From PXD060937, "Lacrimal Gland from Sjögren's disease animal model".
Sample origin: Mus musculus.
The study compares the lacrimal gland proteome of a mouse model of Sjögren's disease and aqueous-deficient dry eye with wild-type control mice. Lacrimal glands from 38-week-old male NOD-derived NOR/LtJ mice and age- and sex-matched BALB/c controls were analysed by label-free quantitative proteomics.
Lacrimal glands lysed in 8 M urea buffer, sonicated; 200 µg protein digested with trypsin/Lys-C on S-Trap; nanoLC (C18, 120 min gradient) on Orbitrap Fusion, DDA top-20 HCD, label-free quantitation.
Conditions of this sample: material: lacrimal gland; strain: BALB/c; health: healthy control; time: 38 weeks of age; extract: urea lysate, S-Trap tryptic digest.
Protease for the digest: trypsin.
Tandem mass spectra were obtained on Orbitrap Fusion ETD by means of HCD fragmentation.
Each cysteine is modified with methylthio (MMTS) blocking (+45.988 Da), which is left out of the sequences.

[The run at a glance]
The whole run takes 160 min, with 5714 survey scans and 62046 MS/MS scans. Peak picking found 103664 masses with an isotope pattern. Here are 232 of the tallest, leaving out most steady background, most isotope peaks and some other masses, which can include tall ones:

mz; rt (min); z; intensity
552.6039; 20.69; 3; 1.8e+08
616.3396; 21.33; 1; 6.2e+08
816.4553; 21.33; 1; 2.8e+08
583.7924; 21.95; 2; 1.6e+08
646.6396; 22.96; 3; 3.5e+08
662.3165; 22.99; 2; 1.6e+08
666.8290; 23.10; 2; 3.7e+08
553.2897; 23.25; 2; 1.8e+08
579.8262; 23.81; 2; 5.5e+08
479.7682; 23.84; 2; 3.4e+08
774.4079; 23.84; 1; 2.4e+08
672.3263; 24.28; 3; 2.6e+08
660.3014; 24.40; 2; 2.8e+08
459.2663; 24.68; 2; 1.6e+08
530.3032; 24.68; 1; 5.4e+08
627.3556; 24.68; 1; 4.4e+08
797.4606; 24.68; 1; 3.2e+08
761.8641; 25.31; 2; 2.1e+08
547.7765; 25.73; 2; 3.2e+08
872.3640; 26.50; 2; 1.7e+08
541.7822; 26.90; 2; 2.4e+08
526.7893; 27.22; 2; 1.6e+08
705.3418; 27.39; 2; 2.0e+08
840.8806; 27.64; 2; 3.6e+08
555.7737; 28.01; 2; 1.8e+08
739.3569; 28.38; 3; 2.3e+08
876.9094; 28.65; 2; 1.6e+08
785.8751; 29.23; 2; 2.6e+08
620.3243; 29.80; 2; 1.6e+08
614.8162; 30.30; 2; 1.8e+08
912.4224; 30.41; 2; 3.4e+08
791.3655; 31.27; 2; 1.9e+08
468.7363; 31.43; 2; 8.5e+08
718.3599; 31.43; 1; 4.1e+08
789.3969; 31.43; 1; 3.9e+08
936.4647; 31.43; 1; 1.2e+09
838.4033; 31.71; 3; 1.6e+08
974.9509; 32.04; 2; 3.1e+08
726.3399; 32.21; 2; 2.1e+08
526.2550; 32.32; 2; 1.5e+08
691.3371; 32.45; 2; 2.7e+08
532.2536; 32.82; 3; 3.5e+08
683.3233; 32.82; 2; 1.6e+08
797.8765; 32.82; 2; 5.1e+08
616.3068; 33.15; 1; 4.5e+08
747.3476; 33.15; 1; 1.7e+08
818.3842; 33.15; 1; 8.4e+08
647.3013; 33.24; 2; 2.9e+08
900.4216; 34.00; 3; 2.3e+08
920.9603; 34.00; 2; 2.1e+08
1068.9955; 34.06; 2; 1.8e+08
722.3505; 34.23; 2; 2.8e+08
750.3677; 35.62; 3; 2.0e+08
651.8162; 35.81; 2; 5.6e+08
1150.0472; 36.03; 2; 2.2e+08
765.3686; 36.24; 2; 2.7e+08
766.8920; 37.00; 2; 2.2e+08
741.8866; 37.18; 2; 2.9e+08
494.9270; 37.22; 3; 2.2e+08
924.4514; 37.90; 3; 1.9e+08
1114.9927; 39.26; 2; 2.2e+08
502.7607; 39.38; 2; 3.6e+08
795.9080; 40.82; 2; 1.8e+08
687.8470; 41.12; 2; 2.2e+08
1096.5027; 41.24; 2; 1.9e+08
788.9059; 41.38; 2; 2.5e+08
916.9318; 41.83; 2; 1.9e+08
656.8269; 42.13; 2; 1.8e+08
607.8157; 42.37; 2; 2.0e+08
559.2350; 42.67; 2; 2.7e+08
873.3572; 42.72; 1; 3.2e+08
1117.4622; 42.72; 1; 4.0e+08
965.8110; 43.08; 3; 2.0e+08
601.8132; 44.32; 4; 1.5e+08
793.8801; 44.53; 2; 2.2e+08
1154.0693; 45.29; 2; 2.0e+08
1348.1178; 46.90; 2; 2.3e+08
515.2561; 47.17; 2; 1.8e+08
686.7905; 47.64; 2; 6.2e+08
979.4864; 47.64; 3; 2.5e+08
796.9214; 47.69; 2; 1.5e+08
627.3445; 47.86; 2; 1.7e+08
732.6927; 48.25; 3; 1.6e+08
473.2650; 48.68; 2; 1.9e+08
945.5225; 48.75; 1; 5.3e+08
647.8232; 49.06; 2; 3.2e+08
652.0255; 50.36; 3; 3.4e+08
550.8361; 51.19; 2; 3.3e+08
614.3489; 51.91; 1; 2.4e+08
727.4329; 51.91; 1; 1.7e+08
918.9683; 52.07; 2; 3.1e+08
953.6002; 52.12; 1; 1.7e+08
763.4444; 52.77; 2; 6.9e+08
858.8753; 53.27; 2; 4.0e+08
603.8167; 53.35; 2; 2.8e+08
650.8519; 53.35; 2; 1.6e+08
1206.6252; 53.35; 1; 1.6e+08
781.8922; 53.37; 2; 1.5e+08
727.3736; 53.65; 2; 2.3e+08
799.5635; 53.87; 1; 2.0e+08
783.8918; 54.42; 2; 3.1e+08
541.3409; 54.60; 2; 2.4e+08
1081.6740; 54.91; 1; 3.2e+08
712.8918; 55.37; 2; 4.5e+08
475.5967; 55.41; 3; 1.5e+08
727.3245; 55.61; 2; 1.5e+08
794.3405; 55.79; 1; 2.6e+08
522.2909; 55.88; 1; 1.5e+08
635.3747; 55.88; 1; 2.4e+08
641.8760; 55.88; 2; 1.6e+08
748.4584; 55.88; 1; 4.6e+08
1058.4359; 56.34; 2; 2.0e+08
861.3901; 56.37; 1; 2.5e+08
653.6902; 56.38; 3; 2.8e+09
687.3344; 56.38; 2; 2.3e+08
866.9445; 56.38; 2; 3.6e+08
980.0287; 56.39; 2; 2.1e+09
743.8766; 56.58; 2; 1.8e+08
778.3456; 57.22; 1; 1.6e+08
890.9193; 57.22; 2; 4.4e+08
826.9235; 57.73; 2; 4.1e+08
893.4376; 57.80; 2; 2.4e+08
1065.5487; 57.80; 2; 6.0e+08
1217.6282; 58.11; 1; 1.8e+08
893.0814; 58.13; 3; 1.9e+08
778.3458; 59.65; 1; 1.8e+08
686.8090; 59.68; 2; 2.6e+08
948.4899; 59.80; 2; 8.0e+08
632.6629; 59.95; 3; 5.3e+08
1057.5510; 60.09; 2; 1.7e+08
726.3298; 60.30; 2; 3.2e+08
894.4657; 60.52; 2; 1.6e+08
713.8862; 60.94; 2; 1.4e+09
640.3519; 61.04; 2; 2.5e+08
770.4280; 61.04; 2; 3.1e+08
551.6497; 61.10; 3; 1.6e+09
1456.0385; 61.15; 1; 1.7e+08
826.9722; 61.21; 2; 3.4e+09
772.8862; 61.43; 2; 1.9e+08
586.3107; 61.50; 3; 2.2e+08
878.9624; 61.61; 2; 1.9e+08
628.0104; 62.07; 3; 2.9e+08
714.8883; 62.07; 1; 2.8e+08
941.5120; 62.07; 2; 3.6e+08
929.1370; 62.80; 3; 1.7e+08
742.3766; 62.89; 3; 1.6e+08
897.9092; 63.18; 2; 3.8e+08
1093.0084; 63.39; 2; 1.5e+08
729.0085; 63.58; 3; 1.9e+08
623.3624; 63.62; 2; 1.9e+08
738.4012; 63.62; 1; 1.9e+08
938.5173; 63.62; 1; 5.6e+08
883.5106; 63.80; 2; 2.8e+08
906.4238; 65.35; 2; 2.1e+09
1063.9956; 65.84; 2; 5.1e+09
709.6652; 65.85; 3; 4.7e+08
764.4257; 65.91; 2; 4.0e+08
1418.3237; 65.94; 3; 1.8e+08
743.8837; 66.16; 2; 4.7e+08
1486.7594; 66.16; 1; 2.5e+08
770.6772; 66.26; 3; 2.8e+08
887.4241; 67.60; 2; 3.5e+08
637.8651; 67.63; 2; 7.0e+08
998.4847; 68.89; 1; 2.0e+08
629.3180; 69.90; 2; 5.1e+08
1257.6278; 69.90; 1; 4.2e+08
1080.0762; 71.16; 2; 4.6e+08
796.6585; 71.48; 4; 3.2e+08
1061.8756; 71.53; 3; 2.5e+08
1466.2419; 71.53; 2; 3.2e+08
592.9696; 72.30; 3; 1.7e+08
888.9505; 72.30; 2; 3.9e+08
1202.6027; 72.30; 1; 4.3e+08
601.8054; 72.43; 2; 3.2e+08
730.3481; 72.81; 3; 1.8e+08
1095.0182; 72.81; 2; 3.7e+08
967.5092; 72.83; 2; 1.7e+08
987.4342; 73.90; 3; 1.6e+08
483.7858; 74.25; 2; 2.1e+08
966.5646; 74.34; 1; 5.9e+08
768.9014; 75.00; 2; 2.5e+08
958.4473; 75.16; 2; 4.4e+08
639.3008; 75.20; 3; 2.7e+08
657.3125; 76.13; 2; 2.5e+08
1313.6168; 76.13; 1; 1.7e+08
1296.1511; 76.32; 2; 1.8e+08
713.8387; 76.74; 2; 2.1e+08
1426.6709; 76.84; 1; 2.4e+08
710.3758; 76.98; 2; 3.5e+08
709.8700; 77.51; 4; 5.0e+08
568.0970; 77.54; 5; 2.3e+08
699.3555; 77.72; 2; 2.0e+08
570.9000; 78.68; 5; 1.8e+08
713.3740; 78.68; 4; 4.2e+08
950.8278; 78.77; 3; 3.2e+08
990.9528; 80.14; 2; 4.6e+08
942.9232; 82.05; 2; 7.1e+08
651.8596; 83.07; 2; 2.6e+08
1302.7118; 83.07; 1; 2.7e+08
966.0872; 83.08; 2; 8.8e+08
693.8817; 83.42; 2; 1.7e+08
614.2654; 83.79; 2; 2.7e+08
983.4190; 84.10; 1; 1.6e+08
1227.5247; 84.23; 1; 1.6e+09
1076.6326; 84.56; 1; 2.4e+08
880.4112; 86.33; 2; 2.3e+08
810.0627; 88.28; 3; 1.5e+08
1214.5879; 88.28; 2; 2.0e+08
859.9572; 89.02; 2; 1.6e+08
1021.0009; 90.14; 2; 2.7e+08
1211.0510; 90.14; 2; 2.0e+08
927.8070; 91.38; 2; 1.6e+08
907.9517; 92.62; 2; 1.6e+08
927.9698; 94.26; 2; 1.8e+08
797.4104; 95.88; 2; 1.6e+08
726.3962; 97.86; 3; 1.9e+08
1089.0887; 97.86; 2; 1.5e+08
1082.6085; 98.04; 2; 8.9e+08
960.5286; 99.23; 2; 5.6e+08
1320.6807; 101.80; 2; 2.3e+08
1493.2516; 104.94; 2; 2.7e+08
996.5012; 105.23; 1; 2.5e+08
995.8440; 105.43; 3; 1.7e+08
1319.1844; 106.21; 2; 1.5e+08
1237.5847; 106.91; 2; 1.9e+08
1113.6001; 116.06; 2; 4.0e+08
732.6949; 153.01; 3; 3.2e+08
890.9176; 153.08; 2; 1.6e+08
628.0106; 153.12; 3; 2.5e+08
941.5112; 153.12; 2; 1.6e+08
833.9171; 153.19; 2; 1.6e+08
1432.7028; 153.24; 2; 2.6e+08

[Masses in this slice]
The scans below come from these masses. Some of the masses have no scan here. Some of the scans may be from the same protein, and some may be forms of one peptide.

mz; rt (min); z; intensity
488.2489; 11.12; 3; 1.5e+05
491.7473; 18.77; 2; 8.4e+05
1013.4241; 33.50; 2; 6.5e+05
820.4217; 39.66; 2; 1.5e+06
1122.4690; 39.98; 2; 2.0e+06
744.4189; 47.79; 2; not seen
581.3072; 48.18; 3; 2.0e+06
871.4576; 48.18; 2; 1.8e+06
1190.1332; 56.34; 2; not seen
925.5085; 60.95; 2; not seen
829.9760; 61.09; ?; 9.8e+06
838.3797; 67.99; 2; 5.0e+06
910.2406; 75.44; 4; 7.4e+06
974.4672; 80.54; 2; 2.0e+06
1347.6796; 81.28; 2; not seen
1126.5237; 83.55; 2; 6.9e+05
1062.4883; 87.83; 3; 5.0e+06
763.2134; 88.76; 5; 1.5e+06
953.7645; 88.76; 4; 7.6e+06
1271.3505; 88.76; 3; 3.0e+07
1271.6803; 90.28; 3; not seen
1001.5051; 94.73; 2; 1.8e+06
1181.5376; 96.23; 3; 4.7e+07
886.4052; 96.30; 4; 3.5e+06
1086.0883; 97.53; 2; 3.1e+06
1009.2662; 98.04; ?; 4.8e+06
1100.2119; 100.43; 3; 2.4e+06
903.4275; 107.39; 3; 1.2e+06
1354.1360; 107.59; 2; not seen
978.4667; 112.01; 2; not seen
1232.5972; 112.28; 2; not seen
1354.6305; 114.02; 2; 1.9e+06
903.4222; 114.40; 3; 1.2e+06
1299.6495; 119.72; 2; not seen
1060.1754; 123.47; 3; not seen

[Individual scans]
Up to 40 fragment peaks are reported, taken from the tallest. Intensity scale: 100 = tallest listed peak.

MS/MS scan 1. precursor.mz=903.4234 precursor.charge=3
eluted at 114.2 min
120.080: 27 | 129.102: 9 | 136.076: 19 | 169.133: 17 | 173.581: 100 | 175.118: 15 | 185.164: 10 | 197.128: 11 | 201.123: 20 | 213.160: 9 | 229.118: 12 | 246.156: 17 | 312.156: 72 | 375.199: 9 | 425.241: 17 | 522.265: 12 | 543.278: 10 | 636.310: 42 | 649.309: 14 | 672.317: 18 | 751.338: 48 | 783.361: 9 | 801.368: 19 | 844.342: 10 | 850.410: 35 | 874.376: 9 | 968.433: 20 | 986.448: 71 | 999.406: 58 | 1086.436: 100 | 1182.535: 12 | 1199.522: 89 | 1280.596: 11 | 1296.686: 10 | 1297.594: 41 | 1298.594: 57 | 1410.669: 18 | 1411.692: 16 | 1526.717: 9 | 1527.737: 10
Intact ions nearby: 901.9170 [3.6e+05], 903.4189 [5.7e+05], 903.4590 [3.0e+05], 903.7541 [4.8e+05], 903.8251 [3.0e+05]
Ion assignments: y1 +R (175.12), y2 +A (246.16), y3 +E (375.20), y4 +F (522.27), y5 +N (636.31), y6 +D (751.34), y7 +V (850.41), y8 +C (999.41), y9 +S (1086.44), y10 +L (1199.52), y11 +V (1298.59), y12 +L (1411.69), y13 +D (1526.72), b2 +IS (201.12), b6 (543.28), b7 +E (672.32), b8 +E (801.37), b10 +GQ (986.45), b13 +PVD (1297.59), b14 +L (1410.67), y11-H2O (1280.60), b8-H2O (783.36), b10-H2O (968.43), PV-CO internal (169.13), LV-CO internal (185.16), PV internal (197.13), LV internal (213.16), DL internal (229.12), PVD internal (312.16), PVDL internal (425.24), immonium F (120.08)
Match: ISN[Deamidated]GGLEEGQPVDLVLSCVDNFEAR
Assignment confidence: fairly high

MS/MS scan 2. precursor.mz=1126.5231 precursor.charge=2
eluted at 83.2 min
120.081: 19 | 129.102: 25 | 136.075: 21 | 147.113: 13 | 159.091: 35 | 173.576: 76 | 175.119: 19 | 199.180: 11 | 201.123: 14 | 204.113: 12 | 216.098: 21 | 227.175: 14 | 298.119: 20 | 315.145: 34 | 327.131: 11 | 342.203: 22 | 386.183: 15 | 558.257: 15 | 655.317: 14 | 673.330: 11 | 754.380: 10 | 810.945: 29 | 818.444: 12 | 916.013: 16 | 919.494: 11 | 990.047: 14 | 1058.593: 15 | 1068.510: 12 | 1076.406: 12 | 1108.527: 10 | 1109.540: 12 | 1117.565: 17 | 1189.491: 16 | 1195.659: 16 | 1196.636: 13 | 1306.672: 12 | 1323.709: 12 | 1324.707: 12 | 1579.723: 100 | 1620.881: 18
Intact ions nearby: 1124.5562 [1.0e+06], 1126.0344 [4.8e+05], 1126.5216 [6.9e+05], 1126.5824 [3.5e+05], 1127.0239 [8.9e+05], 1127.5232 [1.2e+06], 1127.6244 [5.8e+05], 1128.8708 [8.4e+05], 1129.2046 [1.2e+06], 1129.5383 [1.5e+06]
Ion assignments: y1 +K (147.11), y7 (818.44), y8 +T (919.49), y14 (1579.72), b2 +WQ (315.15), b3 +A (386.18), b6 +SSL (673.33), y1-H2O (129.10), b2-NH3 (298.12), b6-H2O (655.32), immonium W (159.09)
Match: WQASSLPADDLCTENAIMLK
Assignment confidence: fairly high

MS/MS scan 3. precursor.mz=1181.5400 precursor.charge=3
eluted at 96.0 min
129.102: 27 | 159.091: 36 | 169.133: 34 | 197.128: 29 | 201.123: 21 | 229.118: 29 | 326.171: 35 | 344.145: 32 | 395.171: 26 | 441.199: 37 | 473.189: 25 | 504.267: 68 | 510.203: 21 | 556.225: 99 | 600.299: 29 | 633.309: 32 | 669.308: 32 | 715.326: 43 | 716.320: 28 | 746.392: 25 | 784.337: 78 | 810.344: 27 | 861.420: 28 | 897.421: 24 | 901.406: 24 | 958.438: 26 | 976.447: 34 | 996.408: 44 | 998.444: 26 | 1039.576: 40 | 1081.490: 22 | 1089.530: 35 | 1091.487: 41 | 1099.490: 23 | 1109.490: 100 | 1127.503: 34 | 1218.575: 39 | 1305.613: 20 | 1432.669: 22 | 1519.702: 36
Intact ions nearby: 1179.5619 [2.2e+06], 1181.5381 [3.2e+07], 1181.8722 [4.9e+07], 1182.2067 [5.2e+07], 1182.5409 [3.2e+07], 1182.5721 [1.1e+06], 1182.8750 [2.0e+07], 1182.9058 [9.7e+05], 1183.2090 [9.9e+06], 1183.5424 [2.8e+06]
Ion assignments: y4 (504.27), y5 +E (633.31), y6 +L (746.39), y7 +D (861.42), y8 +D (976.45), y9 +L (1089.53), y10 +E (1218.58), y12 +DV (1432.67), y13 +S (1519.70), b10 (1127.50), y8-H2O (958.44), b3-H2O (395.17), b4-H2O (510.20), b7-H2O (810.34), b9-H2O (996.41), b10-H2O (1109.49), b12-H2O (1305.61), PV-CO internal (169.13), PV internal (197.13), LS internal (201.12), VE internal (229.12), PVE internal (326.17), VED internal (344.15), PVED internal (441.20), EDDI internal (473.19), PVEDD internal (556.23), PVEDDI internal (669.31), immonium W (159.09)
Match: EPWDGKDGELPVEDDIDLSDVELDDLEKDEL
Assignment confidence: fairly high

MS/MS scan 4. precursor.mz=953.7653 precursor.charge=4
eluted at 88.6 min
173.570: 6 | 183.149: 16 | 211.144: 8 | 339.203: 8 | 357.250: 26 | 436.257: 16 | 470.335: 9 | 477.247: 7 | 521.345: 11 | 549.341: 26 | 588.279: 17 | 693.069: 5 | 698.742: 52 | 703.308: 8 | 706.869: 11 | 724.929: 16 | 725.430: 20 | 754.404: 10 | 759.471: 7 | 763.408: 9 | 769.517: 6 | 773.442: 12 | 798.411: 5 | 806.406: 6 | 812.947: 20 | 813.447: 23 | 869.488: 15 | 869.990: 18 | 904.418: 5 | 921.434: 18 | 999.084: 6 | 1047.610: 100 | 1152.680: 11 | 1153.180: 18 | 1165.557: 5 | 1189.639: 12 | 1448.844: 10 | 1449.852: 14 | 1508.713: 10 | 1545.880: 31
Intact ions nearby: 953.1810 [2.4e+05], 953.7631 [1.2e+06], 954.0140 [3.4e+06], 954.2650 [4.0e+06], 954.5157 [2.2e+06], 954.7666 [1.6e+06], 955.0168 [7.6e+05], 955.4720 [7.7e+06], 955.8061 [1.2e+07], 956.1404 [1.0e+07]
Ion assignments: y3 +PLK (357.25), y4 +L (470.34), y7 +SIV (769.52), y14 (1545.88), y14 2+ (773.44), y18 2+ (999.08), y19 2+ +P (1047.61), y19 3+ (698.74), y21 2+ +PL (1152.68), b8 (806.41), b9 +D (921.43), b11 +PF (1165.56), b15 (1508.71), PL-CO internal (183.15), PL internal (211.14), QPL internal (339.20), QPLP internal (436.26), PPLQI internal (549.34), PFGTGQ internal (588.28), y21 2+ isotope (1153.18)
Match: LSSSFGNLDPFGTGQPLPPLQIPQQSAQHSIVLPLK
Assignment confidence: fairly high

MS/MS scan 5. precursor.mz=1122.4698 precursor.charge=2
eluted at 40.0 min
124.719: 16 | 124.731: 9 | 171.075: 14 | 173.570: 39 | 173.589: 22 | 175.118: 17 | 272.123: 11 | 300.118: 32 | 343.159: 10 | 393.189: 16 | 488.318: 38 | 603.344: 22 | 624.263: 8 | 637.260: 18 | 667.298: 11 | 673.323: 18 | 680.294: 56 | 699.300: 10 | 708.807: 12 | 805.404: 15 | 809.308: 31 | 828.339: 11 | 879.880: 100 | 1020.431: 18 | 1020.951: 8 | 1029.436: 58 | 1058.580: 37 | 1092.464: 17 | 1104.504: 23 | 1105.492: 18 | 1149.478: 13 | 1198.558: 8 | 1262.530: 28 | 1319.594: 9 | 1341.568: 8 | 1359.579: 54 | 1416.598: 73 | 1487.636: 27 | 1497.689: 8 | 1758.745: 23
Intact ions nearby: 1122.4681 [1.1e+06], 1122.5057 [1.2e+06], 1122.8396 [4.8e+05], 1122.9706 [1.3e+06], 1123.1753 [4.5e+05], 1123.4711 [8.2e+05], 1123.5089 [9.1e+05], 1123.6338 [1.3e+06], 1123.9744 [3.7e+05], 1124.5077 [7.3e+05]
Ion assignments: y1 +R (175.12), y3 +SM (393.19), y5 +ED (637.26), y7 +GD (809.31), y10 +PSV (1092.46), y11 +G (1149.48), y12 +P[Oxidation] (1262.53), y13 +P (1359.58), y13 2+ (680.29), y14 +G (1416.60), y14 2+ (708.81), y15 +A (1487.64), y18 +P[Oxidation]GT (1758.75), y18 2+ (879.88), y21 2+ +P[Oxidation]GE (1029.44), b3 +GEP[Oxidation] (300.12), b9 (828.34), y13-H2O (1341.57), y21-H2O 2+ (1020.43), a3 (272.12), P[Oxidation]G internal (171.08), P[Oxidation]GTA internal (343.16)
Match: GEP[Oxidation]GEP[Oxidation]GTAGPP[Oxidation]GPSVGDEDSMR
Assignment confidence: medium

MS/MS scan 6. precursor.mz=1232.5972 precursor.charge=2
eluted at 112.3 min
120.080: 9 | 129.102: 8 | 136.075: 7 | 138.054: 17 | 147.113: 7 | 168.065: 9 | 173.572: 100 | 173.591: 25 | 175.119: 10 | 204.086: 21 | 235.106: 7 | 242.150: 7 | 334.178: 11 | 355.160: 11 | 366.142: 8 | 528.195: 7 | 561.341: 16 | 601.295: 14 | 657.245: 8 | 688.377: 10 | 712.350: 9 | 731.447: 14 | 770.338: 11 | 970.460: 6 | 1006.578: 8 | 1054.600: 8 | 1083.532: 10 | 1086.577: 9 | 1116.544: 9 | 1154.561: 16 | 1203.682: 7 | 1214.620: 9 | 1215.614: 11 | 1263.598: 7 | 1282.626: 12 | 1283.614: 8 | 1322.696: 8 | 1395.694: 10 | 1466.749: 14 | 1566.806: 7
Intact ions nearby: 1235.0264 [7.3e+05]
Ion assignments: y1 +K (147.11), y4 +TCM (528.20), y5 +E (657.25), y6 +L (770.34), y9 +LTV (1083.53), y10 +A (1154.56), y11 +Q (1282.63), y12 +I (1395.69), y13 +A (1466.75), b2 +IQ (242.15), y1-H2O (129.10), PQE internal (355.16)
Match: IQSPQEWEAIQALTVLETCMK
Assignment confidence: high

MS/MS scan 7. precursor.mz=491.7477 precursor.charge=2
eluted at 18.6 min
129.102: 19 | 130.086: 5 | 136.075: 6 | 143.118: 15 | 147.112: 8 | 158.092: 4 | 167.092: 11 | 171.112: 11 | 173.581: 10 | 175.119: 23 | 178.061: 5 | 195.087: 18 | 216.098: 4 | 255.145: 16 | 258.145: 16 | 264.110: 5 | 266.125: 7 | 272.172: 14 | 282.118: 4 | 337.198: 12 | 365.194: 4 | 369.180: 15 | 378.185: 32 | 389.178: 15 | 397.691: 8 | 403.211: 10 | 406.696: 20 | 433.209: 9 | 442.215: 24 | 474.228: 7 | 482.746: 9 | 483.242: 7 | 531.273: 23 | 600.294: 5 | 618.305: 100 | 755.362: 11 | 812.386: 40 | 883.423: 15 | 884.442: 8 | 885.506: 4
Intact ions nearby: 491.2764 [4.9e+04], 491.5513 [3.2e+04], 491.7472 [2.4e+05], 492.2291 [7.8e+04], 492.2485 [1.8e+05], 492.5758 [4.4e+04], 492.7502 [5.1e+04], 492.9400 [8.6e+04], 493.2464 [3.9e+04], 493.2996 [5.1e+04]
Ion assignments: y1 +R (175.12), y2 +P (272.17), y3 +M (403.21), y4 +Q (531.27), y5 +S (618.31), y6 +H (755.36), y6 2+ (378.19), y7 +G (812.39), y7 2+ (406.70), y8 +A (883.42), y8 2+ (442.22), b2 +VA (171.11), b4 +GH (365.19), y1-NH3 (158.09), y2-NH3 (255.15), y5-H2O (600.29), y6-H2O 2+ (369.18), y7-H2O 2+ (397.69), y8-H2O 2+ (433.21), a2 (143.12), a4 (337.20), precursor-H2O 2+ (482.75), GH-CO internal (167.09), GH internal (195.09), SQ internal (216.10), GHS-H2O internal (264.11), AGH internal (266.13), GHS internal (282.12)
Match: VAGHSQMPR
Assignment confidence: high

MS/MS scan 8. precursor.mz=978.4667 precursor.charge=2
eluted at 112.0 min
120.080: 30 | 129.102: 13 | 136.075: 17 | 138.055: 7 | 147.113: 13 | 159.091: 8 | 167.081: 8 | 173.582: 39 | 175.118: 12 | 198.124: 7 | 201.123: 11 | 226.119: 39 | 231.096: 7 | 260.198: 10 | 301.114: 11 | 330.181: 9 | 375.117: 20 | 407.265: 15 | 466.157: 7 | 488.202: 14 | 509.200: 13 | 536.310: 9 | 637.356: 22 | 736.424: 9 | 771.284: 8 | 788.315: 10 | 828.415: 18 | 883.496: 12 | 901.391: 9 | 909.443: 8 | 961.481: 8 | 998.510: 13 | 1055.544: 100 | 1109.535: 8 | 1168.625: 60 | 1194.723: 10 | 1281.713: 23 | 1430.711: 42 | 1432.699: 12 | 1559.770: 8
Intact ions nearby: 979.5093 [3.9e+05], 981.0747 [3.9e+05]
Ion assignments: y1 +K (147.11), y2 +L (260.20), y3 +F (407.27), y4 +E (536.31), y5 +T (637.36), y6 +V (736.42), y7 +F (883.50), y8 +D (998.51), y9 +G (1055.54), y10 +L (1168.63), y11 +L (1281.71), y12 +C (1430.71), y14 2+ +PQ (828.42), b3 +ADN (301.11), b7 (788.32), b8 +L (901.39), y1-H2O (129.10), b5-NH3 (509.20), b7-NH3 (771.28), PQ-CO internal (198.12), VT internal (201.12), PQ internal (226.12), TE internal (231.10), PQC internal (375.12), PQCL internal (488.20), immonium F (120.08)
Match: ADNPQCLLGDFVTEFLK
Assignment confidence: high

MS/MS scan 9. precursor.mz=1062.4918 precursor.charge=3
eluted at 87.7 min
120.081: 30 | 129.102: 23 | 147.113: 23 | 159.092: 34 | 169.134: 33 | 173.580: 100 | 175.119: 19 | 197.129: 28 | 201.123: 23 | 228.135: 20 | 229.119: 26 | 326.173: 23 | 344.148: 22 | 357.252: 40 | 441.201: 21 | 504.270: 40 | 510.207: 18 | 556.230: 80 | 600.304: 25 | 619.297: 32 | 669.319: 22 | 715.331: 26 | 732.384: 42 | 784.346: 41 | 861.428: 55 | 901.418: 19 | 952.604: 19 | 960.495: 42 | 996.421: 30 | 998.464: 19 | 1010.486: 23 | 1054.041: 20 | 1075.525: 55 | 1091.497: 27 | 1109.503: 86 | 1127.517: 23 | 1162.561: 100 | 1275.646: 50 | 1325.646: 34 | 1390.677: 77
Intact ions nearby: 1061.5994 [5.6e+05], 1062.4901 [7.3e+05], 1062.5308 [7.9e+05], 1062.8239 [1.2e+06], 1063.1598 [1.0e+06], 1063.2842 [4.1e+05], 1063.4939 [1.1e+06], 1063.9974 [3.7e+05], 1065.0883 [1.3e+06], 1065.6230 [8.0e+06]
Against scan 3, the neutral mass is about 357.14 Da lighter. The peaks in common include scan 3's b10. Shifted by that mass: that scan's y7 to 504.27 (y4 here), y8 to 619.30 (y5 here), y9 to 732.38 (y6 here), y10 to 861.43 (y7 here), y12 to 1075.53 (y9 here).
Ion assignments: y1 +K (147.11), y4 +DLE (504.27), y5 +D (619.30), y6 +L (732.38), y7 +E (861.43), y8 +V (960.50), y9 +D (1075.53), y10 +S (1162.56), y11 +L (1275.65), y12 +D (1390.68), b10 (1127.52), b14 2+ (784.35), y1-H2O (129.10), b4-H2O (510.21), b9-H2O (996.42), b10-H2O (1109.50), PV-CO internal (169.13), PV internal (197.13), LS internal (201.12), VE internal (229.12), PVE internal (326.17), VED internal (344.15), PVED internal (441.20), PVEDD internal (556.23), PVEDDI internal (669.32), immonium W (159.09)
Match: EPWDGKDGELPVEDDIDLSDVELDDLEK
Assignment confidence: fairly high

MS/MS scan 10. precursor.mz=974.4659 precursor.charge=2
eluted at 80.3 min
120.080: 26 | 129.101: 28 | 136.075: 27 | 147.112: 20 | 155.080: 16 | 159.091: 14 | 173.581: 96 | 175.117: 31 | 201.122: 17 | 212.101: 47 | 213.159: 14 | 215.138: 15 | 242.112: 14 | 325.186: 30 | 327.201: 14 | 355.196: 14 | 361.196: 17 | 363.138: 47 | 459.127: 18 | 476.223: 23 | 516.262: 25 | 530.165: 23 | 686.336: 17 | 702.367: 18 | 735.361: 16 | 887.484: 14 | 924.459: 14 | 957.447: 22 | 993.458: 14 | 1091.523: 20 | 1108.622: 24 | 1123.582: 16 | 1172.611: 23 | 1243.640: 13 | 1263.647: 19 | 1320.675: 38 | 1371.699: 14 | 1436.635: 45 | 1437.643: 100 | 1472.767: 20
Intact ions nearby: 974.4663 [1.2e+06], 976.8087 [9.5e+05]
Ion assignments: y1 +R (175.12), y7 (735.36), y10 +VQE (1091.52), y13 +PCV (1436.64), y11-H2O (1172.61), y13 isotope (1437.64)
Match: VSPNLPCVVQEGAMVMAR with an M+1 precursor
Assignment confidence: low
Alternatives: PGSQYYQYSSNNARRR with an M+1 precursor, very low

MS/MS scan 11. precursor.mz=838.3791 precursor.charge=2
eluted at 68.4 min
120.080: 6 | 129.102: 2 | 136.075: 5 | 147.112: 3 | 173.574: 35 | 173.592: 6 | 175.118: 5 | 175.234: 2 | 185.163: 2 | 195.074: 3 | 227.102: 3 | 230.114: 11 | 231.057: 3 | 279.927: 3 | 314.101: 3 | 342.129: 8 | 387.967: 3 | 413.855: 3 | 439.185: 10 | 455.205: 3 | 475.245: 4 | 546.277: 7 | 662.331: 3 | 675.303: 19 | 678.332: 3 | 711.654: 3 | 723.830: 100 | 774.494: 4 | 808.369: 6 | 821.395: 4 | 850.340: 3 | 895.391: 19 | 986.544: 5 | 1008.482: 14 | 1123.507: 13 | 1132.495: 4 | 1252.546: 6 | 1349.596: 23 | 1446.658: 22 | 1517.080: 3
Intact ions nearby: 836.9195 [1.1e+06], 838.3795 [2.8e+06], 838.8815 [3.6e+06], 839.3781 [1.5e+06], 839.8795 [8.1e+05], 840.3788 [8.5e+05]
Ion assignments: y1 +R (175.12), y3 +WN (475.25), y4 +A (546.28), y6 +CI (808.37), y7 +S (895.39), y8 +I (1008.48), y9 +D (1123.51), y10 +E (1252.55), y11 +P (1349.60), y11 2+ (675.30), y12 +P (1446.66), y12 2+ (723.83), b2 +TQ (230.11), PE internal (227.10), PED internal (342.13), PPED internal (439.19)
Match: TQPPEDISCIAWNR
Assignment confidence: high

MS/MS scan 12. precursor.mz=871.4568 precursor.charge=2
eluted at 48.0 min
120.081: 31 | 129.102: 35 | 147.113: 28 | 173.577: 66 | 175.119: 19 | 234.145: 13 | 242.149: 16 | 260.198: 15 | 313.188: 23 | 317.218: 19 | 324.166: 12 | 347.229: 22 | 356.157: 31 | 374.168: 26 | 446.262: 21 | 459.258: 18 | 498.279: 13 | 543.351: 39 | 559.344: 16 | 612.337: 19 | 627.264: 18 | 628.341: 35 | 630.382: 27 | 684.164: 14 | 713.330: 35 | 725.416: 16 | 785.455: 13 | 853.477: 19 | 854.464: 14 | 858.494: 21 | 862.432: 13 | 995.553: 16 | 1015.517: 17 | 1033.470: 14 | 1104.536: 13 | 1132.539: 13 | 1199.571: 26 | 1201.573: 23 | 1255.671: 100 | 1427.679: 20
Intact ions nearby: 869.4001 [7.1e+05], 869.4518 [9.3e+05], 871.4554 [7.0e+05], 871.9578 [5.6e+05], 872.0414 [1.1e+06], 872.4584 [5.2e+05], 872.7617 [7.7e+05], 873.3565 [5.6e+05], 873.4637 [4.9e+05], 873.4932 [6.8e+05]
Ion assignments: y1 +K (147.11), y2 +L (260.20), y3 +S (347.23), y5 +PV (543.35), y8 +SEV (858.49), y9 +H (995.55), y9 2+ (498.28), y11 +PY (1255.67), y11 2+ (628.34), b5 (374.17), b12 (1199.57), y1-H2O (129.10), b5-H2O (356.16), PYHSEV internal (713.33)
Match: SAASGIPYHSEVPVSLK
Assignment confidence: high

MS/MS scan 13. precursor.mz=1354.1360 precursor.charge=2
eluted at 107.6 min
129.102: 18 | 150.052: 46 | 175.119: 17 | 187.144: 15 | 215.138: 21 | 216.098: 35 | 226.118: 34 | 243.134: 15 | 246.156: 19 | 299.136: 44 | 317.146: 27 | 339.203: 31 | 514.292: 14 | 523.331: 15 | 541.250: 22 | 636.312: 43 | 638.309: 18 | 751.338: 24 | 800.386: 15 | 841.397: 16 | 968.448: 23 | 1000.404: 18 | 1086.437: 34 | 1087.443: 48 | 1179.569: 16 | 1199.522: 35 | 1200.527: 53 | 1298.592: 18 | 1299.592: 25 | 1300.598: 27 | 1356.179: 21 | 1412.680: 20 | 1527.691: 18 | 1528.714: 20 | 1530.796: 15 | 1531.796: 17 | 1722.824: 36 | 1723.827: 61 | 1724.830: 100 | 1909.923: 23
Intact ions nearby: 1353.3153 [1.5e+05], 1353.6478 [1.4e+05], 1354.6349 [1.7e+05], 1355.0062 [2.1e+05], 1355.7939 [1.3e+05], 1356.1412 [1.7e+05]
Compared with scan 1, this peptide measures about 0.99 Da lighter. The peaks in common include scan 1's y1, y2, y5, y6, y9, y10 and y11. Moved by the same mass: scan 1's b8 to 800.39.
Ion assignments: y1 +R (175.12), y2 +A (246.16), y5 +NFE (636.31), y6 +D (751.34), y9 +SCV (1086.44), y10 +L (1199.52), y11 +V (1298.59), y15 (1722.82), b8 (800.39), y11 isotope (1299.59), y11 2nd isotope (1300.60), y15 isotope (1723.83), y15 2nd isotope (1724.83)
Match: ISNGGLEEGQPVDLVLSCVDNFEAR
Assignment confidence: fairly high

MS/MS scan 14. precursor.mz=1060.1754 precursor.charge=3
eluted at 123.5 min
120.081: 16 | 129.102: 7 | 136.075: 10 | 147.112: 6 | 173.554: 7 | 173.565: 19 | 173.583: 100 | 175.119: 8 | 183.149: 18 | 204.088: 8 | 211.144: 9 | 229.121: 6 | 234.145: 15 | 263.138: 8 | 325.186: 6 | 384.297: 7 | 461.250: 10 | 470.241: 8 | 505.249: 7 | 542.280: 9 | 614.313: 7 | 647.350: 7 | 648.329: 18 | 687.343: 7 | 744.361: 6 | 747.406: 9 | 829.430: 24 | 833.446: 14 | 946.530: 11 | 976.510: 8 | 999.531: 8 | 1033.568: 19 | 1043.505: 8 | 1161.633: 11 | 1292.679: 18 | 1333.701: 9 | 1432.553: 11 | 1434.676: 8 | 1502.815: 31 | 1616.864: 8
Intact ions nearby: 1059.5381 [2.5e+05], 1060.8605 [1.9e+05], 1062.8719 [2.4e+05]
Ion assignments: y1 +K (147.11), y2 +S (234.15), y7 (833.45), y8 +I (946.53), y9 +S (1033.57), y10 +Q (1161.63), y11 +M (1292.68), y13 +PI (1502.82), y1-H2O (129.10), y18-H2O 2+ (999.53), b15-H2O (1432.55), PIMQ internal (470.24)
Match: AMEGLGMDEGDGEASILPIMQSIMQNLLSK
Assignment confidence: fairly high

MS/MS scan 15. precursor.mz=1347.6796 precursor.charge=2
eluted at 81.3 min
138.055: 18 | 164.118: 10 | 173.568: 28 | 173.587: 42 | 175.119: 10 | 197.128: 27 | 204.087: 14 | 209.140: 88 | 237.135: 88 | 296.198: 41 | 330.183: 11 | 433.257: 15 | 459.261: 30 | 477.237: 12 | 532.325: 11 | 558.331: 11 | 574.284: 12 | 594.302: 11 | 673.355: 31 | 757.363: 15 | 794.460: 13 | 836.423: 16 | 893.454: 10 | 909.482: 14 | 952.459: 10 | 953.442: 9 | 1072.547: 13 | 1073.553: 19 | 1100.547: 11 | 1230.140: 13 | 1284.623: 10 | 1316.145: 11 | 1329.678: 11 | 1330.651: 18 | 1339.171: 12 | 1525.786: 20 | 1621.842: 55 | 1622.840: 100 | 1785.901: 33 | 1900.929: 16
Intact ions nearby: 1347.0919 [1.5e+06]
Ion assignments: y1 +R (175.12), y5 (594.30), y6 +Y (757.36), y9 +TQ[Deamidated]I (1100.55), y14 (1525.79), y15 +P (1622.84), y16 +Y (1785.90), y16 2+ (893.45), y17 +D (1900.93), b2 +HV (237.14), b4 +PV (433.26), b5 +V (532.33), b7 +YV (794.46), b8 +D (909.48), b9 +Y (1072.55), a2 (209.14), precursor-NH3 2+ (1339.17), VP internal (197.13), VPV internal (296.20), PVVY internal (459.26), VYVD internal (477.24), PVVYV internal (558.33), PVVYVD internal (673.36)
Match: HVPVVYVDYPGPASLTQ[Deamidated]IYGTFNR
Assignment confidence: fairly high

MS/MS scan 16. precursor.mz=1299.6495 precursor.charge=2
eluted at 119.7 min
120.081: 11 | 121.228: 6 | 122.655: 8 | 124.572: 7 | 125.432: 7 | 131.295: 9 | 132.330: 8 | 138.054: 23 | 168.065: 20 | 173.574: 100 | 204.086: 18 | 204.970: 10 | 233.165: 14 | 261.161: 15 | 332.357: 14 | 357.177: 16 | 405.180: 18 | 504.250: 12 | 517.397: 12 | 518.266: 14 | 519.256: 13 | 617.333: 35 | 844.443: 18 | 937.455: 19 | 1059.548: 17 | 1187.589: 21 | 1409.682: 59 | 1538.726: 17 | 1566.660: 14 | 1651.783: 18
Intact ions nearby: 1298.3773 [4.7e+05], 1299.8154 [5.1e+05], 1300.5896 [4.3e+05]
Ion assignments: y8 (937.46), y12 (1409.68), y13 +E (1538.73), y14 +L (1651.78), b2 +IF (261.16), b4 +EQ (518.27), b5 +V (617.33), a2 (233.17), EQV internal (357.18), FEQ internal (405.18), FEQV internal (504.25), immonium F (120.08)
Match: IFEQVLSELEPLCLAEQDFISK with an M+1 precursor
Assignment confidence: fairly high

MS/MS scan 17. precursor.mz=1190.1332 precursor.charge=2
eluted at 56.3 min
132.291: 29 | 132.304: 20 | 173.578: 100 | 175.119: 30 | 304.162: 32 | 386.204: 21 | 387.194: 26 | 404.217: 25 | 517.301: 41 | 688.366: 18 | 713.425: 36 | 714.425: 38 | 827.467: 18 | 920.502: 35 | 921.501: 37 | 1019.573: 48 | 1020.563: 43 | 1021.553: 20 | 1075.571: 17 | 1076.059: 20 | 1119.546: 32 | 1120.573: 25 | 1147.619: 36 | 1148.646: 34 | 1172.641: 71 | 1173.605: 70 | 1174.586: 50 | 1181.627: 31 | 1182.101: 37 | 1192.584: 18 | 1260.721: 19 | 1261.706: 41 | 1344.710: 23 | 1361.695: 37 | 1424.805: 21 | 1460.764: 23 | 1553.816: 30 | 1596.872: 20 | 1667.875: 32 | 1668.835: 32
Ion assignments: y3 +QEK (404.22), y4 +L (517.30), y6 +PV (713.43), y7 +N (827.47), b8 (920.50), b9 +V (1019.57), b10 +Q (1147.62), b11 +L (1260.72), y3-H2O (386.20), y3-NH3 (387.19), precursor-NH3 2+ (1181.63), b8 isotope (921.50)
Match: VLQSNIQHVQLYENPVLQEK
Assignment confidence: fairly high

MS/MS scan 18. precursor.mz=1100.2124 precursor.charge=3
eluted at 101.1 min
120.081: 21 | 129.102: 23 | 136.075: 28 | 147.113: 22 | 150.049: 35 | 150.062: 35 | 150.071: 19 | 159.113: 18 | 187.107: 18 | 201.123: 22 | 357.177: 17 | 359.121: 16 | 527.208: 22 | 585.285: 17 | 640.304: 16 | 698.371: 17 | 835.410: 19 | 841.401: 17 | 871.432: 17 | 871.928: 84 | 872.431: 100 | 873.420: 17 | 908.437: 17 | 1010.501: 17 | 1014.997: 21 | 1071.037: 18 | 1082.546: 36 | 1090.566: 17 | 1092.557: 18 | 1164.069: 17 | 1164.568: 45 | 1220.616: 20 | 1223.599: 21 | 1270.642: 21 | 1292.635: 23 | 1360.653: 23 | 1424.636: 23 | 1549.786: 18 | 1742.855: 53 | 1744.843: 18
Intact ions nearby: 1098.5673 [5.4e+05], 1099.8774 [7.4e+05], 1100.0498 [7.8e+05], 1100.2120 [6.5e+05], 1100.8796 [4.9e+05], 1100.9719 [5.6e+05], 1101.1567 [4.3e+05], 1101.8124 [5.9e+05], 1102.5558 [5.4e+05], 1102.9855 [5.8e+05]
Ion assignments: nothing assigned
Match: no confident match
Several fragments fit a peptide of similar m/z: SVDDAGITVIGELGLDPGLDHMLAMETIDTAK [z=3] - y1 (147.11), b2 (187.11), y8 (908.44), y10 (1092.56), y11 (1223.60), y12 (1360.65), y16 (1742.86)

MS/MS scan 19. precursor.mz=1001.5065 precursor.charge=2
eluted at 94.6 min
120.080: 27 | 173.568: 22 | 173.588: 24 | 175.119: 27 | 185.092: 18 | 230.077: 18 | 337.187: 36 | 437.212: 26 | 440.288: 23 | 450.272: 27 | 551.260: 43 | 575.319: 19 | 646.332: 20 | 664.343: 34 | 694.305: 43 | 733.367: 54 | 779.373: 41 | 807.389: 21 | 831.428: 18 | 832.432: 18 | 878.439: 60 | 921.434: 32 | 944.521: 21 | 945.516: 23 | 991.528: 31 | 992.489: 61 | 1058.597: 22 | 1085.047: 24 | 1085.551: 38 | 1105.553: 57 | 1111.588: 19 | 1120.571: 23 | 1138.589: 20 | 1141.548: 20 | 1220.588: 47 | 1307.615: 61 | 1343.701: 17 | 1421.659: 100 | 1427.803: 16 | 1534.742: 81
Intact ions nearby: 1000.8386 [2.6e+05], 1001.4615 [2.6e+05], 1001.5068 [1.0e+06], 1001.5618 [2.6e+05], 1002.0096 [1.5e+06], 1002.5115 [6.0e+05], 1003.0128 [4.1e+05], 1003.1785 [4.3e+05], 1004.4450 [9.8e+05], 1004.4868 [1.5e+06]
Ion assignments: y1 +R (175.12), y6 (694.31), y7 +L (807.39), y8 +N (921.43), y10 +LA (1105.55), y11 +D (1220.59), y12 +S (1307.62), y13 +N (1421.66), y14 +L (1534.74), b4-H2O (337.19), b5-H2O (450.27), PS internal (185.09)
Match: IGPSILNSDLANLGAECLR
Assignment confidence: high

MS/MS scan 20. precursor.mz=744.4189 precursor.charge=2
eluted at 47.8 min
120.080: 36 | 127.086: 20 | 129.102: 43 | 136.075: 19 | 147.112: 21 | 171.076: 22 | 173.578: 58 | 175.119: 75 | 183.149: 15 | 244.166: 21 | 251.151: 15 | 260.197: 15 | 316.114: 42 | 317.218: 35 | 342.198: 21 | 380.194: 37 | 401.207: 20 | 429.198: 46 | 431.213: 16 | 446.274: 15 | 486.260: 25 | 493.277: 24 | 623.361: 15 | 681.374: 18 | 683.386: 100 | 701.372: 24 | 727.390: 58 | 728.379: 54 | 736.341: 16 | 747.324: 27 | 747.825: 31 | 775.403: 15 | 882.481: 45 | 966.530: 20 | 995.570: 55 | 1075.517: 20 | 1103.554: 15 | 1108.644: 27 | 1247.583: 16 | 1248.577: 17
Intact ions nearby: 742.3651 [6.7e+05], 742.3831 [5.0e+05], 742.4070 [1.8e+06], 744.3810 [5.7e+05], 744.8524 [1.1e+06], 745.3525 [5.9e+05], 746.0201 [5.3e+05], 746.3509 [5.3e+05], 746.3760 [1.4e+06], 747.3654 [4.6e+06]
Ion assignments: y1 +R (175.12), y7 (882.48), y8 +I (995.57), y9 +L (1108.64), y10 2+ +H (623.36), b3 +LEH (380.19), b4 +L (493.28)
Match: LEHLITELVHQR
Assignment confidence: fairly high

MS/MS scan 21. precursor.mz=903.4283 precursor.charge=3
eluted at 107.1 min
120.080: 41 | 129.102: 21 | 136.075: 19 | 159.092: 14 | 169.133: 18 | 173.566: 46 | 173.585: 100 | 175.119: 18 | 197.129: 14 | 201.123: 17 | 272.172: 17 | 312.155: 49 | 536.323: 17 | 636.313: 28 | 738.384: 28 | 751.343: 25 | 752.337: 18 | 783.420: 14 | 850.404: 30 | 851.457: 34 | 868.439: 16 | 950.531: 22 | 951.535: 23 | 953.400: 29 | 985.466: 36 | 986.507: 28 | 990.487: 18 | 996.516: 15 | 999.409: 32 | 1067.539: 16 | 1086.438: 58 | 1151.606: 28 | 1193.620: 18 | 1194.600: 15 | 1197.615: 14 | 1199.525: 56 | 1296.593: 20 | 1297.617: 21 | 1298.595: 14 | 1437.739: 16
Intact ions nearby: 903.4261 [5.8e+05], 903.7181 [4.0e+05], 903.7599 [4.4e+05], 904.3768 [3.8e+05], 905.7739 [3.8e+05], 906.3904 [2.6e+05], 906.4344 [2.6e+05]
Ion assignments: y1 +R (175.12), y5 (636.31), y6 +D (751.34), y7 +V (850.40), y8 +C (999.41), y9 +S (1086.44), y10 +L (1199.53), y11 +V (1298.60), y24 2+ (1297.62), b2 +IS (201.12), b10 (985.47), PVD internal (312.16), immonium F (120.08)
Match: ISNGGLEEGQPVDLVLSCVDNFEAR with an M+1 precursor
Assignment confidence: high

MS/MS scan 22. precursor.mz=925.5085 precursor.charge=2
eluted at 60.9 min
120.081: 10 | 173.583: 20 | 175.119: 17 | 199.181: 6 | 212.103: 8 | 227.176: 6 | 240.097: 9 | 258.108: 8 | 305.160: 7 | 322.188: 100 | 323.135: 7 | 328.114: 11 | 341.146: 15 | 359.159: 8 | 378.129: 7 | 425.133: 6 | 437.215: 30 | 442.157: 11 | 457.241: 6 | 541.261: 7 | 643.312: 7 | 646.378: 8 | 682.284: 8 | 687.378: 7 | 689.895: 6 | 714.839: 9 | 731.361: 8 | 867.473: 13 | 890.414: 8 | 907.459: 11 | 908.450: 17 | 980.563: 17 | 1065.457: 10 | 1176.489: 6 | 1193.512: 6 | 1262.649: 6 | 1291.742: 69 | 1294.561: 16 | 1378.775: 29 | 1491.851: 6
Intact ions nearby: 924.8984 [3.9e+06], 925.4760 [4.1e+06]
Ion assignments: y1 +R (175.12), y8 (867.47), y9 +I (980.56), y12 +PTI (1291.74), y12 2+ (646.38), y13 +S (1378.78), y13 2+ (689.90), y14 +L (1491.85), b2 +EQ (258.11), b3 +T (359.16), b2-H2O (240.10), b3-H2O (341.15), b5-H2O (541.26)
Match: EQTLSPTIINGLHSIAR
Assignment confidence: fairly high

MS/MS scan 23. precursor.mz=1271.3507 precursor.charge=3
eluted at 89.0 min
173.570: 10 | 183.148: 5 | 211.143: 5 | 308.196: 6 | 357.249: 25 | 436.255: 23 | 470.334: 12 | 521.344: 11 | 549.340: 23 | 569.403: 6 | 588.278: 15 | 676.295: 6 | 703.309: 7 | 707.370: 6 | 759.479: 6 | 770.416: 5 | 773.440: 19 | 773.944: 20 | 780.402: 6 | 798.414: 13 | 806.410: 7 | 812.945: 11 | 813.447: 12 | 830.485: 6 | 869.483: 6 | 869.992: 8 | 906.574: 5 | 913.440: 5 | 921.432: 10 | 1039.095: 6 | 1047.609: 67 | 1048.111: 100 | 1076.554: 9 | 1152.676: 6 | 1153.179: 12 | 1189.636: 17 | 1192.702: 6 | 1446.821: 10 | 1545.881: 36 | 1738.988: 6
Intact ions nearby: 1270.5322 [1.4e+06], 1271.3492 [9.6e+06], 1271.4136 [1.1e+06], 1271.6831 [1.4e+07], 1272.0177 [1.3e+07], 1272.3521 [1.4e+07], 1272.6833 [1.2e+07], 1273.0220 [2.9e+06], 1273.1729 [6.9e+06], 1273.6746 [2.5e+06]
The same neutral mass as scan 4, at another charge and at about the same time. Shared peaks include that scan's b8, b9, y3, y4, y14, y14 2+, y19 2+ and y21 2+.
Ion assignments: y3 +PLK (357.25), y4 +L (470.33), y5 +V (569.40), y8 +HSI (906.57), y11 +SAQ (1192.70), y14 +PQQ (1545.88), y14 2+ (773.44), y19 2+ (1047.61), y21 2+ +PL (1152.68), b8 (806.41), b9 +D (921.43), y19-NH3 2+ (1039.10), b7-NH3 (676.30), PLP internal (308.20), QPLP internal (436.26), PPLQI internal (549.34), PFGTGQ internal (588.28), y14 2+ isotope (773.94), y19 2+ isotope (1048.11), y21 2+ isotope (1153.18)
Match: LSSSFGNLDPFGTGQPLPPLQIPQQSAQHSIVLPLK
Assignment confidence: fairly high

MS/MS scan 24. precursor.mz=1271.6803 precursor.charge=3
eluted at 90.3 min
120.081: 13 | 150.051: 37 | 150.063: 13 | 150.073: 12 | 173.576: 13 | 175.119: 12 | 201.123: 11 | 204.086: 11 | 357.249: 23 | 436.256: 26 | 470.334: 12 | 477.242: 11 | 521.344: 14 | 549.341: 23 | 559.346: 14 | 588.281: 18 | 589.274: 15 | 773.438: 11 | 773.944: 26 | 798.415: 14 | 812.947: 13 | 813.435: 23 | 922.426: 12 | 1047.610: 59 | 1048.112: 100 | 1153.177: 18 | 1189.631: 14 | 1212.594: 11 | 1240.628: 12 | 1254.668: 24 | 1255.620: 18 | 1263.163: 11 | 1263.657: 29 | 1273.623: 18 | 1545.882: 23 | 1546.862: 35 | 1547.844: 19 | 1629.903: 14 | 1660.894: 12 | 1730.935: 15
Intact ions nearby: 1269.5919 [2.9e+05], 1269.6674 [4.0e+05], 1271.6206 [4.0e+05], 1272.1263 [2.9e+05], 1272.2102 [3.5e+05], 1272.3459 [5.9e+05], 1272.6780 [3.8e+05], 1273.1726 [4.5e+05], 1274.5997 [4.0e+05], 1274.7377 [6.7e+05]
Ion assignments: y3 +PLK (357.25), y4 +L (470.33), y14 (1545.88), y14 2+ (773.44), y19 2+ (1047.61), b2 +LS (201.12), immonium F (120.08), y14 2+ isotope (773.94), y19 2+ isotope (1048.11)
Match: LSSSFGNLDPFGTGQPLPPLQIPQQSAQHSIVLPLK with an M+1 precursor
Assignment confidence: very low
Alternatives: LSSSFGN[Deamidated]LDPFGTGQPLPPLQIPQQSAQHSIVLPLK, very low

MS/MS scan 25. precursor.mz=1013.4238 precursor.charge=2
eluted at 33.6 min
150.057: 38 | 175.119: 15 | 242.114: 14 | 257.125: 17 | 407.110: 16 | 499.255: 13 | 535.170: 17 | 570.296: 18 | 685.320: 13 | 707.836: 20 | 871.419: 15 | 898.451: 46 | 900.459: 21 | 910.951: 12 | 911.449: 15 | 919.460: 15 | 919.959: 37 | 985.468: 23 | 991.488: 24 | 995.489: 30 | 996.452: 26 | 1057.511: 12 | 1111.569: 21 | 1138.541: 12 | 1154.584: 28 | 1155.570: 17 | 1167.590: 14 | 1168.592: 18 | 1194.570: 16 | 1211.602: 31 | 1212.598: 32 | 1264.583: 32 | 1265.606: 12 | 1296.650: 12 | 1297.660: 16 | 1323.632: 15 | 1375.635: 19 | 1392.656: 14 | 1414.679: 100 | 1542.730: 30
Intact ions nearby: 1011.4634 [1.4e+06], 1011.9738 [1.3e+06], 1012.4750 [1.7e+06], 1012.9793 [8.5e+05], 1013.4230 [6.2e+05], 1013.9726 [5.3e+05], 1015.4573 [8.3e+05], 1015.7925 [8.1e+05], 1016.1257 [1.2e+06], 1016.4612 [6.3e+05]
Ion assignments: y11 (1264.58), b3 +CEQ (407.11), b4 +Q (535.17)
Match: CEQQVQSQDQENTSDLK
Assignment confidence: low

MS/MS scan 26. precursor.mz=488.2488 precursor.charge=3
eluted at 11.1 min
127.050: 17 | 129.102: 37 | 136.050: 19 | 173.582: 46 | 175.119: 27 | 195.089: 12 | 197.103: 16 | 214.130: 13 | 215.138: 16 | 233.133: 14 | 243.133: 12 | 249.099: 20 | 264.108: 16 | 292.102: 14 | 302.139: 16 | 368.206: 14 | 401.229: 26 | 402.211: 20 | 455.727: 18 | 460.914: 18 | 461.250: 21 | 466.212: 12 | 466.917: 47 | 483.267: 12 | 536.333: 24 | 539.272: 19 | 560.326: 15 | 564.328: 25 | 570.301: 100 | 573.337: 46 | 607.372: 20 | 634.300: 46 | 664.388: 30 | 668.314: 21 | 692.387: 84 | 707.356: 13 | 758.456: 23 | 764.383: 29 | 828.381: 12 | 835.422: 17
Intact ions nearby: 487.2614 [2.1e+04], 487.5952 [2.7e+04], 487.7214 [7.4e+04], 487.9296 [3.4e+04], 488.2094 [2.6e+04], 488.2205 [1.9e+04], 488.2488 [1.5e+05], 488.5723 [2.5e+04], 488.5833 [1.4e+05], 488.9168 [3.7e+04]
Ion assignments: y1 +R (175.12), y5 (634.30), y7 +GH (828.38), b2 +GR (214.13), b4 +PG (368.21), b5 2+ +P (233.13), b6 +V (564.33), b8 +AG (692.39), y4-CH4SO (483.27), y5-CH4SO (570.30), y6-CH4SO (707.36), y7-CH4SO (764.38), y8-CH4SO (835.42), y10-H2O 2+ (539.27), b2-NH3 (197.10), a6 (536.33), a8 (664.39), precursor-CH4SO 3+ (466.92)
Match: GRPGPVAGHSQM[Oxidation]PR
Assignment confidence: high

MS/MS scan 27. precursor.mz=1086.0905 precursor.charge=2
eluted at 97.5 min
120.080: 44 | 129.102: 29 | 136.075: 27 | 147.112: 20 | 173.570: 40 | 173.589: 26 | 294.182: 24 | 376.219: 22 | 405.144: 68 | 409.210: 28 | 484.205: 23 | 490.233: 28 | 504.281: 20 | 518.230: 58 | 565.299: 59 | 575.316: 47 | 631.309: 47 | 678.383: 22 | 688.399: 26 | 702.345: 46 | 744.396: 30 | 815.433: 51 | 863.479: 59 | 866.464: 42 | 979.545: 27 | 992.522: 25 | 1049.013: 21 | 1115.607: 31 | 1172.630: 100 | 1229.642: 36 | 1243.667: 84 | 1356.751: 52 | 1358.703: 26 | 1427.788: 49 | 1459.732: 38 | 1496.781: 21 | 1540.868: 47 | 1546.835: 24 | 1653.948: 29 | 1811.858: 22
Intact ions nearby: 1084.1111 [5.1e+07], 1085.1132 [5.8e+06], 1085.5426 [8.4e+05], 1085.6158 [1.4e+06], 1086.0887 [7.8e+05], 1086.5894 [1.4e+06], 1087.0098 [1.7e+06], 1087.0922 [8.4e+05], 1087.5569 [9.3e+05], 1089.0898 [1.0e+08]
Ion assignments: y1 +K (147.11), y3 +TQ (376.22), y4 +Q (504.28), y5 +A (575.32), y6 +L (688.40), y10 (1115.61), y11 +G (1172.63), y12 +A (1243.67), y13 +I (1356.75), y14 +A (1427.79), y15 +L (1540.87), y16 +I (1653.95), b4 (405.14), b5 +I (518.23), b6 +I (631.31), b7 +L (744.40), b8 +A (815.43), y1-H2O (129.10), a5 (490.23)
Match: M[Oxidation]ADAIILAIAGGQELLAQTQK
Assignment confidence: high
Likely interfering peptide: FADDTYTESYISTIGVDFK [z=2] - y2 (294.18), y3 (409.21), y5 (565.30), y6 (678.38), y8 (866.46), y9 (979.55), y11 (1229.64), y13 (1459.73)

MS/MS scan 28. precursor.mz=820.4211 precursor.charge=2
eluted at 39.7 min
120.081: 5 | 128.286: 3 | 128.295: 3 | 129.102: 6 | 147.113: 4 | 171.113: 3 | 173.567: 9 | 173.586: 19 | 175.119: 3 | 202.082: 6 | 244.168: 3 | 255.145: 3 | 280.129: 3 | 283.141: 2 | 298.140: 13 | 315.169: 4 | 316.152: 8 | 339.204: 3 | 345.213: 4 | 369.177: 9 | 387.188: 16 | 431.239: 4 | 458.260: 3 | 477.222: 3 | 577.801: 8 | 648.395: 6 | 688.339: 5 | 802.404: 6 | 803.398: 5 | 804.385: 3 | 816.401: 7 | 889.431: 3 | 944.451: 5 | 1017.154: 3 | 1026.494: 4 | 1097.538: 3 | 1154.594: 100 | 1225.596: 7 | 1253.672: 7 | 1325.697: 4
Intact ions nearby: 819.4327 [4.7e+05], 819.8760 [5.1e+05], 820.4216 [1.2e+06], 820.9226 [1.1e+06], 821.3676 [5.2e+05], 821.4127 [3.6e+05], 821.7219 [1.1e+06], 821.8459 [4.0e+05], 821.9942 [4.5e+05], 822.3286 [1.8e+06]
Ion assignments: y1 +R (175.12), y3 +QQ (431.24), y6 +GAE (688.34), y7 +Q (816.40), y8 +Q (944.45), y10 +PL (1154.59), y10 2+ (577.80), y11 +V (1253.67), b3 +ESV (316.15), b4 +A (387.19), b3-H2O (298.14), b4-H2O (369.18), VA internal (171.11), PLQ internal (339.20)
Match: ESVAVPLQQGAEQQR
Assignment confidence: high

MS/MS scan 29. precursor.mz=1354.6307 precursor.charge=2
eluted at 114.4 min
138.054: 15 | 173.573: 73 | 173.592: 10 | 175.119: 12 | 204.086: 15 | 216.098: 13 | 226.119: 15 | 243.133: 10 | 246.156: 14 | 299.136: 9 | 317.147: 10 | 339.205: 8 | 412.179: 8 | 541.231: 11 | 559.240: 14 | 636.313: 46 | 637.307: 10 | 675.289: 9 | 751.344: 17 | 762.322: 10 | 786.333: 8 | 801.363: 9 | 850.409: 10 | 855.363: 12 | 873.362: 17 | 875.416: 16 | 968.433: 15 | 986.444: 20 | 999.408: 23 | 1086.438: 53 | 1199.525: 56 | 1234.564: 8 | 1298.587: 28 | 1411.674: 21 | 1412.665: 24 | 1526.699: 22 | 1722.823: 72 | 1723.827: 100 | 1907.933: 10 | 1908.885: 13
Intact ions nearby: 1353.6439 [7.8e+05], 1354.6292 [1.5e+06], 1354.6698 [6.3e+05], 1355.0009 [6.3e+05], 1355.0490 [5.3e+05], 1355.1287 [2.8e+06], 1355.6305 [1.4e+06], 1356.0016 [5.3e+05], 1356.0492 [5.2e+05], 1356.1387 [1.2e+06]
The same neutral mass as scan 1, at another charge and at about the same time. Shared peaks include that scan's y6, y7, y8, y9, y10, y11, y12 and y13.
Ion assignments: y1 +R (175.12), y2 +A (246.16), y5 +NFE (636.31), y6 +D (751.34), y7 +V (850.41), y8 +C (999.41), y9 +S (1086.44), y10 +L (1199.53), y11 +V (1298.59), y12 +L (1411.67), y13 +D (1526.70), y15 +PV (1722.82), b8 (801.36), b10 +GQ (986.44), b5-H2O (412.18), b10-H2O (968.43), QP internal (226.12), LE internal (243.13), y12 isotope (1412.67), y15 isotope (1723.83)
Match: ISN[Deamidated]GGLEEGQPVDLVLSCVDNFEAR
Assignment confidence: fairly high

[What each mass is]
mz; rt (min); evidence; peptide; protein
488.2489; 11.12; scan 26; GRPGPVAGHSQM[Oxidation]PR; Sec31a
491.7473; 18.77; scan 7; VAGHSQMPR; Sec31a
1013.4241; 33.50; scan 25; CEQQVQSQDQENTSDLK (uncertain); Lrrfip1, if the peptide is right
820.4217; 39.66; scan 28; ESVAVPLQQGAEQQR; Sec31a
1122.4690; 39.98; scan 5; GEP[Oxidation]GEP[Oxidation]GTAGPP[Oxidation]GPSVGDEDSMR (uncertain); Col4a2, if the peptide is right
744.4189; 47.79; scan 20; LEHLITELVHQR; Dync1h1
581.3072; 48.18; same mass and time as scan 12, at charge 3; SAASGIPYHSEVPVSLK; Sptbn1
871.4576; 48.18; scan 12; SAASGIPYHSEVPVSLK; Sptbn1
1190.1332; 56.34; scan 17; VLQSNIQHVQLYENPVLQEK; Ngly1
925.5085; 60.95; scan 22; EQTLSPTIINGLHSIAR; Sec31a
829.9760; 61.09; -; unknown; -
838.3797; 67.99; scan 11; TQPPEDISCIAWNR; Sec31a
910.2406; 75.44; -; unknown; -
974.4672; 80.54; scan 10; VSPNLPCVVQEGAMVMAR with an M+1 precursor (uncertain); Pycr3, if the peptide is right
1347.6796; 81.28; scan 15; HVPVVYVDYPGPASLTQ[Deamidated]IYGTFNR; Dync1h1
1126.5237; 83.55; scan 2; WQASSLPADDLCTENAIMLK; Dync1h1
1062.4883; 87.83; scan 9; EPWDGKDGELPVEDDIDLSDVELDDLEK; Pdia6
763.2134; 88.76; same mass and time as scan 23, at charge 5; LSSSFGNLDPFGTGQPLPPLQIPQQSAQHSIVLPLK; Sec31a
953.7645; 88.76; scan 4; LSSSFGNLDPFGTGQPLPPLQIPQQSAQHSIVLPLK; Sec31a
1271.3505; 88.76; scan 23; LSSSFGNLDPFGTGQPLPPLQIPQQSAQHSIVLPLK; Sec31a
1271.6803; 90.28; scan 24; LSSSFGNLDPFGTGQPLPPLQIPQQSAQHSIVLPLK with an M+1 precursor (only a guess); Sec31a, if the peptide is right
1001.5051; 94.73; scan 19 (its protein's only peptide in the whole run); IGPSILNSDLANLGAECLR; Rpe (rests on one peptide)
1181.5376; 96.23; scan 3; EPWDGKDGELPVEDDIDLSDVELDDLEKDEL; Pdia6
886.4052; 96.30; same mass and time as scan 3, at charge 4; EPWDGKDGELPVEDDIDLSDVELDDLEKDEL; Pdia6
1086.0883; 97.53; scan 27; M[Oxidation]ADAIILAIAGGQELLAQTQK; Sec31a
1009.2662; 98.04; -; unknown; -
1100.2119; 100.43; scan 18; unknown; -
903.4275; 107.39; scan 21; ISNGGLEEGQPVDLVLSCVDNFEAR with an M+1 precursor; Uba5
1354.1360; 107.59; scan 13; ISNGGLEEGQPVDLVLSCVDNFEAR; Uba5
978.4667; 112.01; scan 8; ADNPQCLLGDFVTEFLK; Rab3gap1
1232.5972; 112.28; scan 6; IQSPQEWEAIQALTVLETCMK; Gga1
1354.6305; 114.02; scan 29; ISN[Deamidated]GGLEEGQPVDLVLSCVDNFEAR; Uba5
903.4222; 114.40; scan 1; ISN[Deamidated]GGLEEGQPVDLVLSCVDNFEAR; Uba5
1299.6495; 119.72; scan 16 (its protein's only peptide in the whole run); IFEQVLSELEPLCLAEQDFISK with an M+1 precursor; Exoc1 (rests on one peptide)
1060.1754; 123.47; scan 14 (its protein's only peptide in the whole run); AMEGLGMDEGDGEASILPIMQSIMQNLLSK; Pex19 (rests on one peptide)

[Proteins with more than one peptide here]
- Scans 2, 15 and 20: 3 peptides of Cytoplasmic dynein 1 heavy chain 1 (Dync1h1, Q9JHU4). These scans cover residues 1806-1817, 2728-2751 and 3560-3579 of its 4644 residues.
- Scans 3 and 9: 2 peptides of Protein disulfide-isomerase A6 (Pdia6, Q922R8). These scans cover residues 410-440 of its 440 residues.
- Scans 4, 7, 11, 22, 23, 26, 27 and 28: 7 peptides of Protein transport protein Sec31A (Sec31a, Q3UPL0). These scans cover residues 165-178, 349-384, 408-422, 594-614, 811-824 and 1169-1185 of its 1230 residues. Scan 24 may belong here too.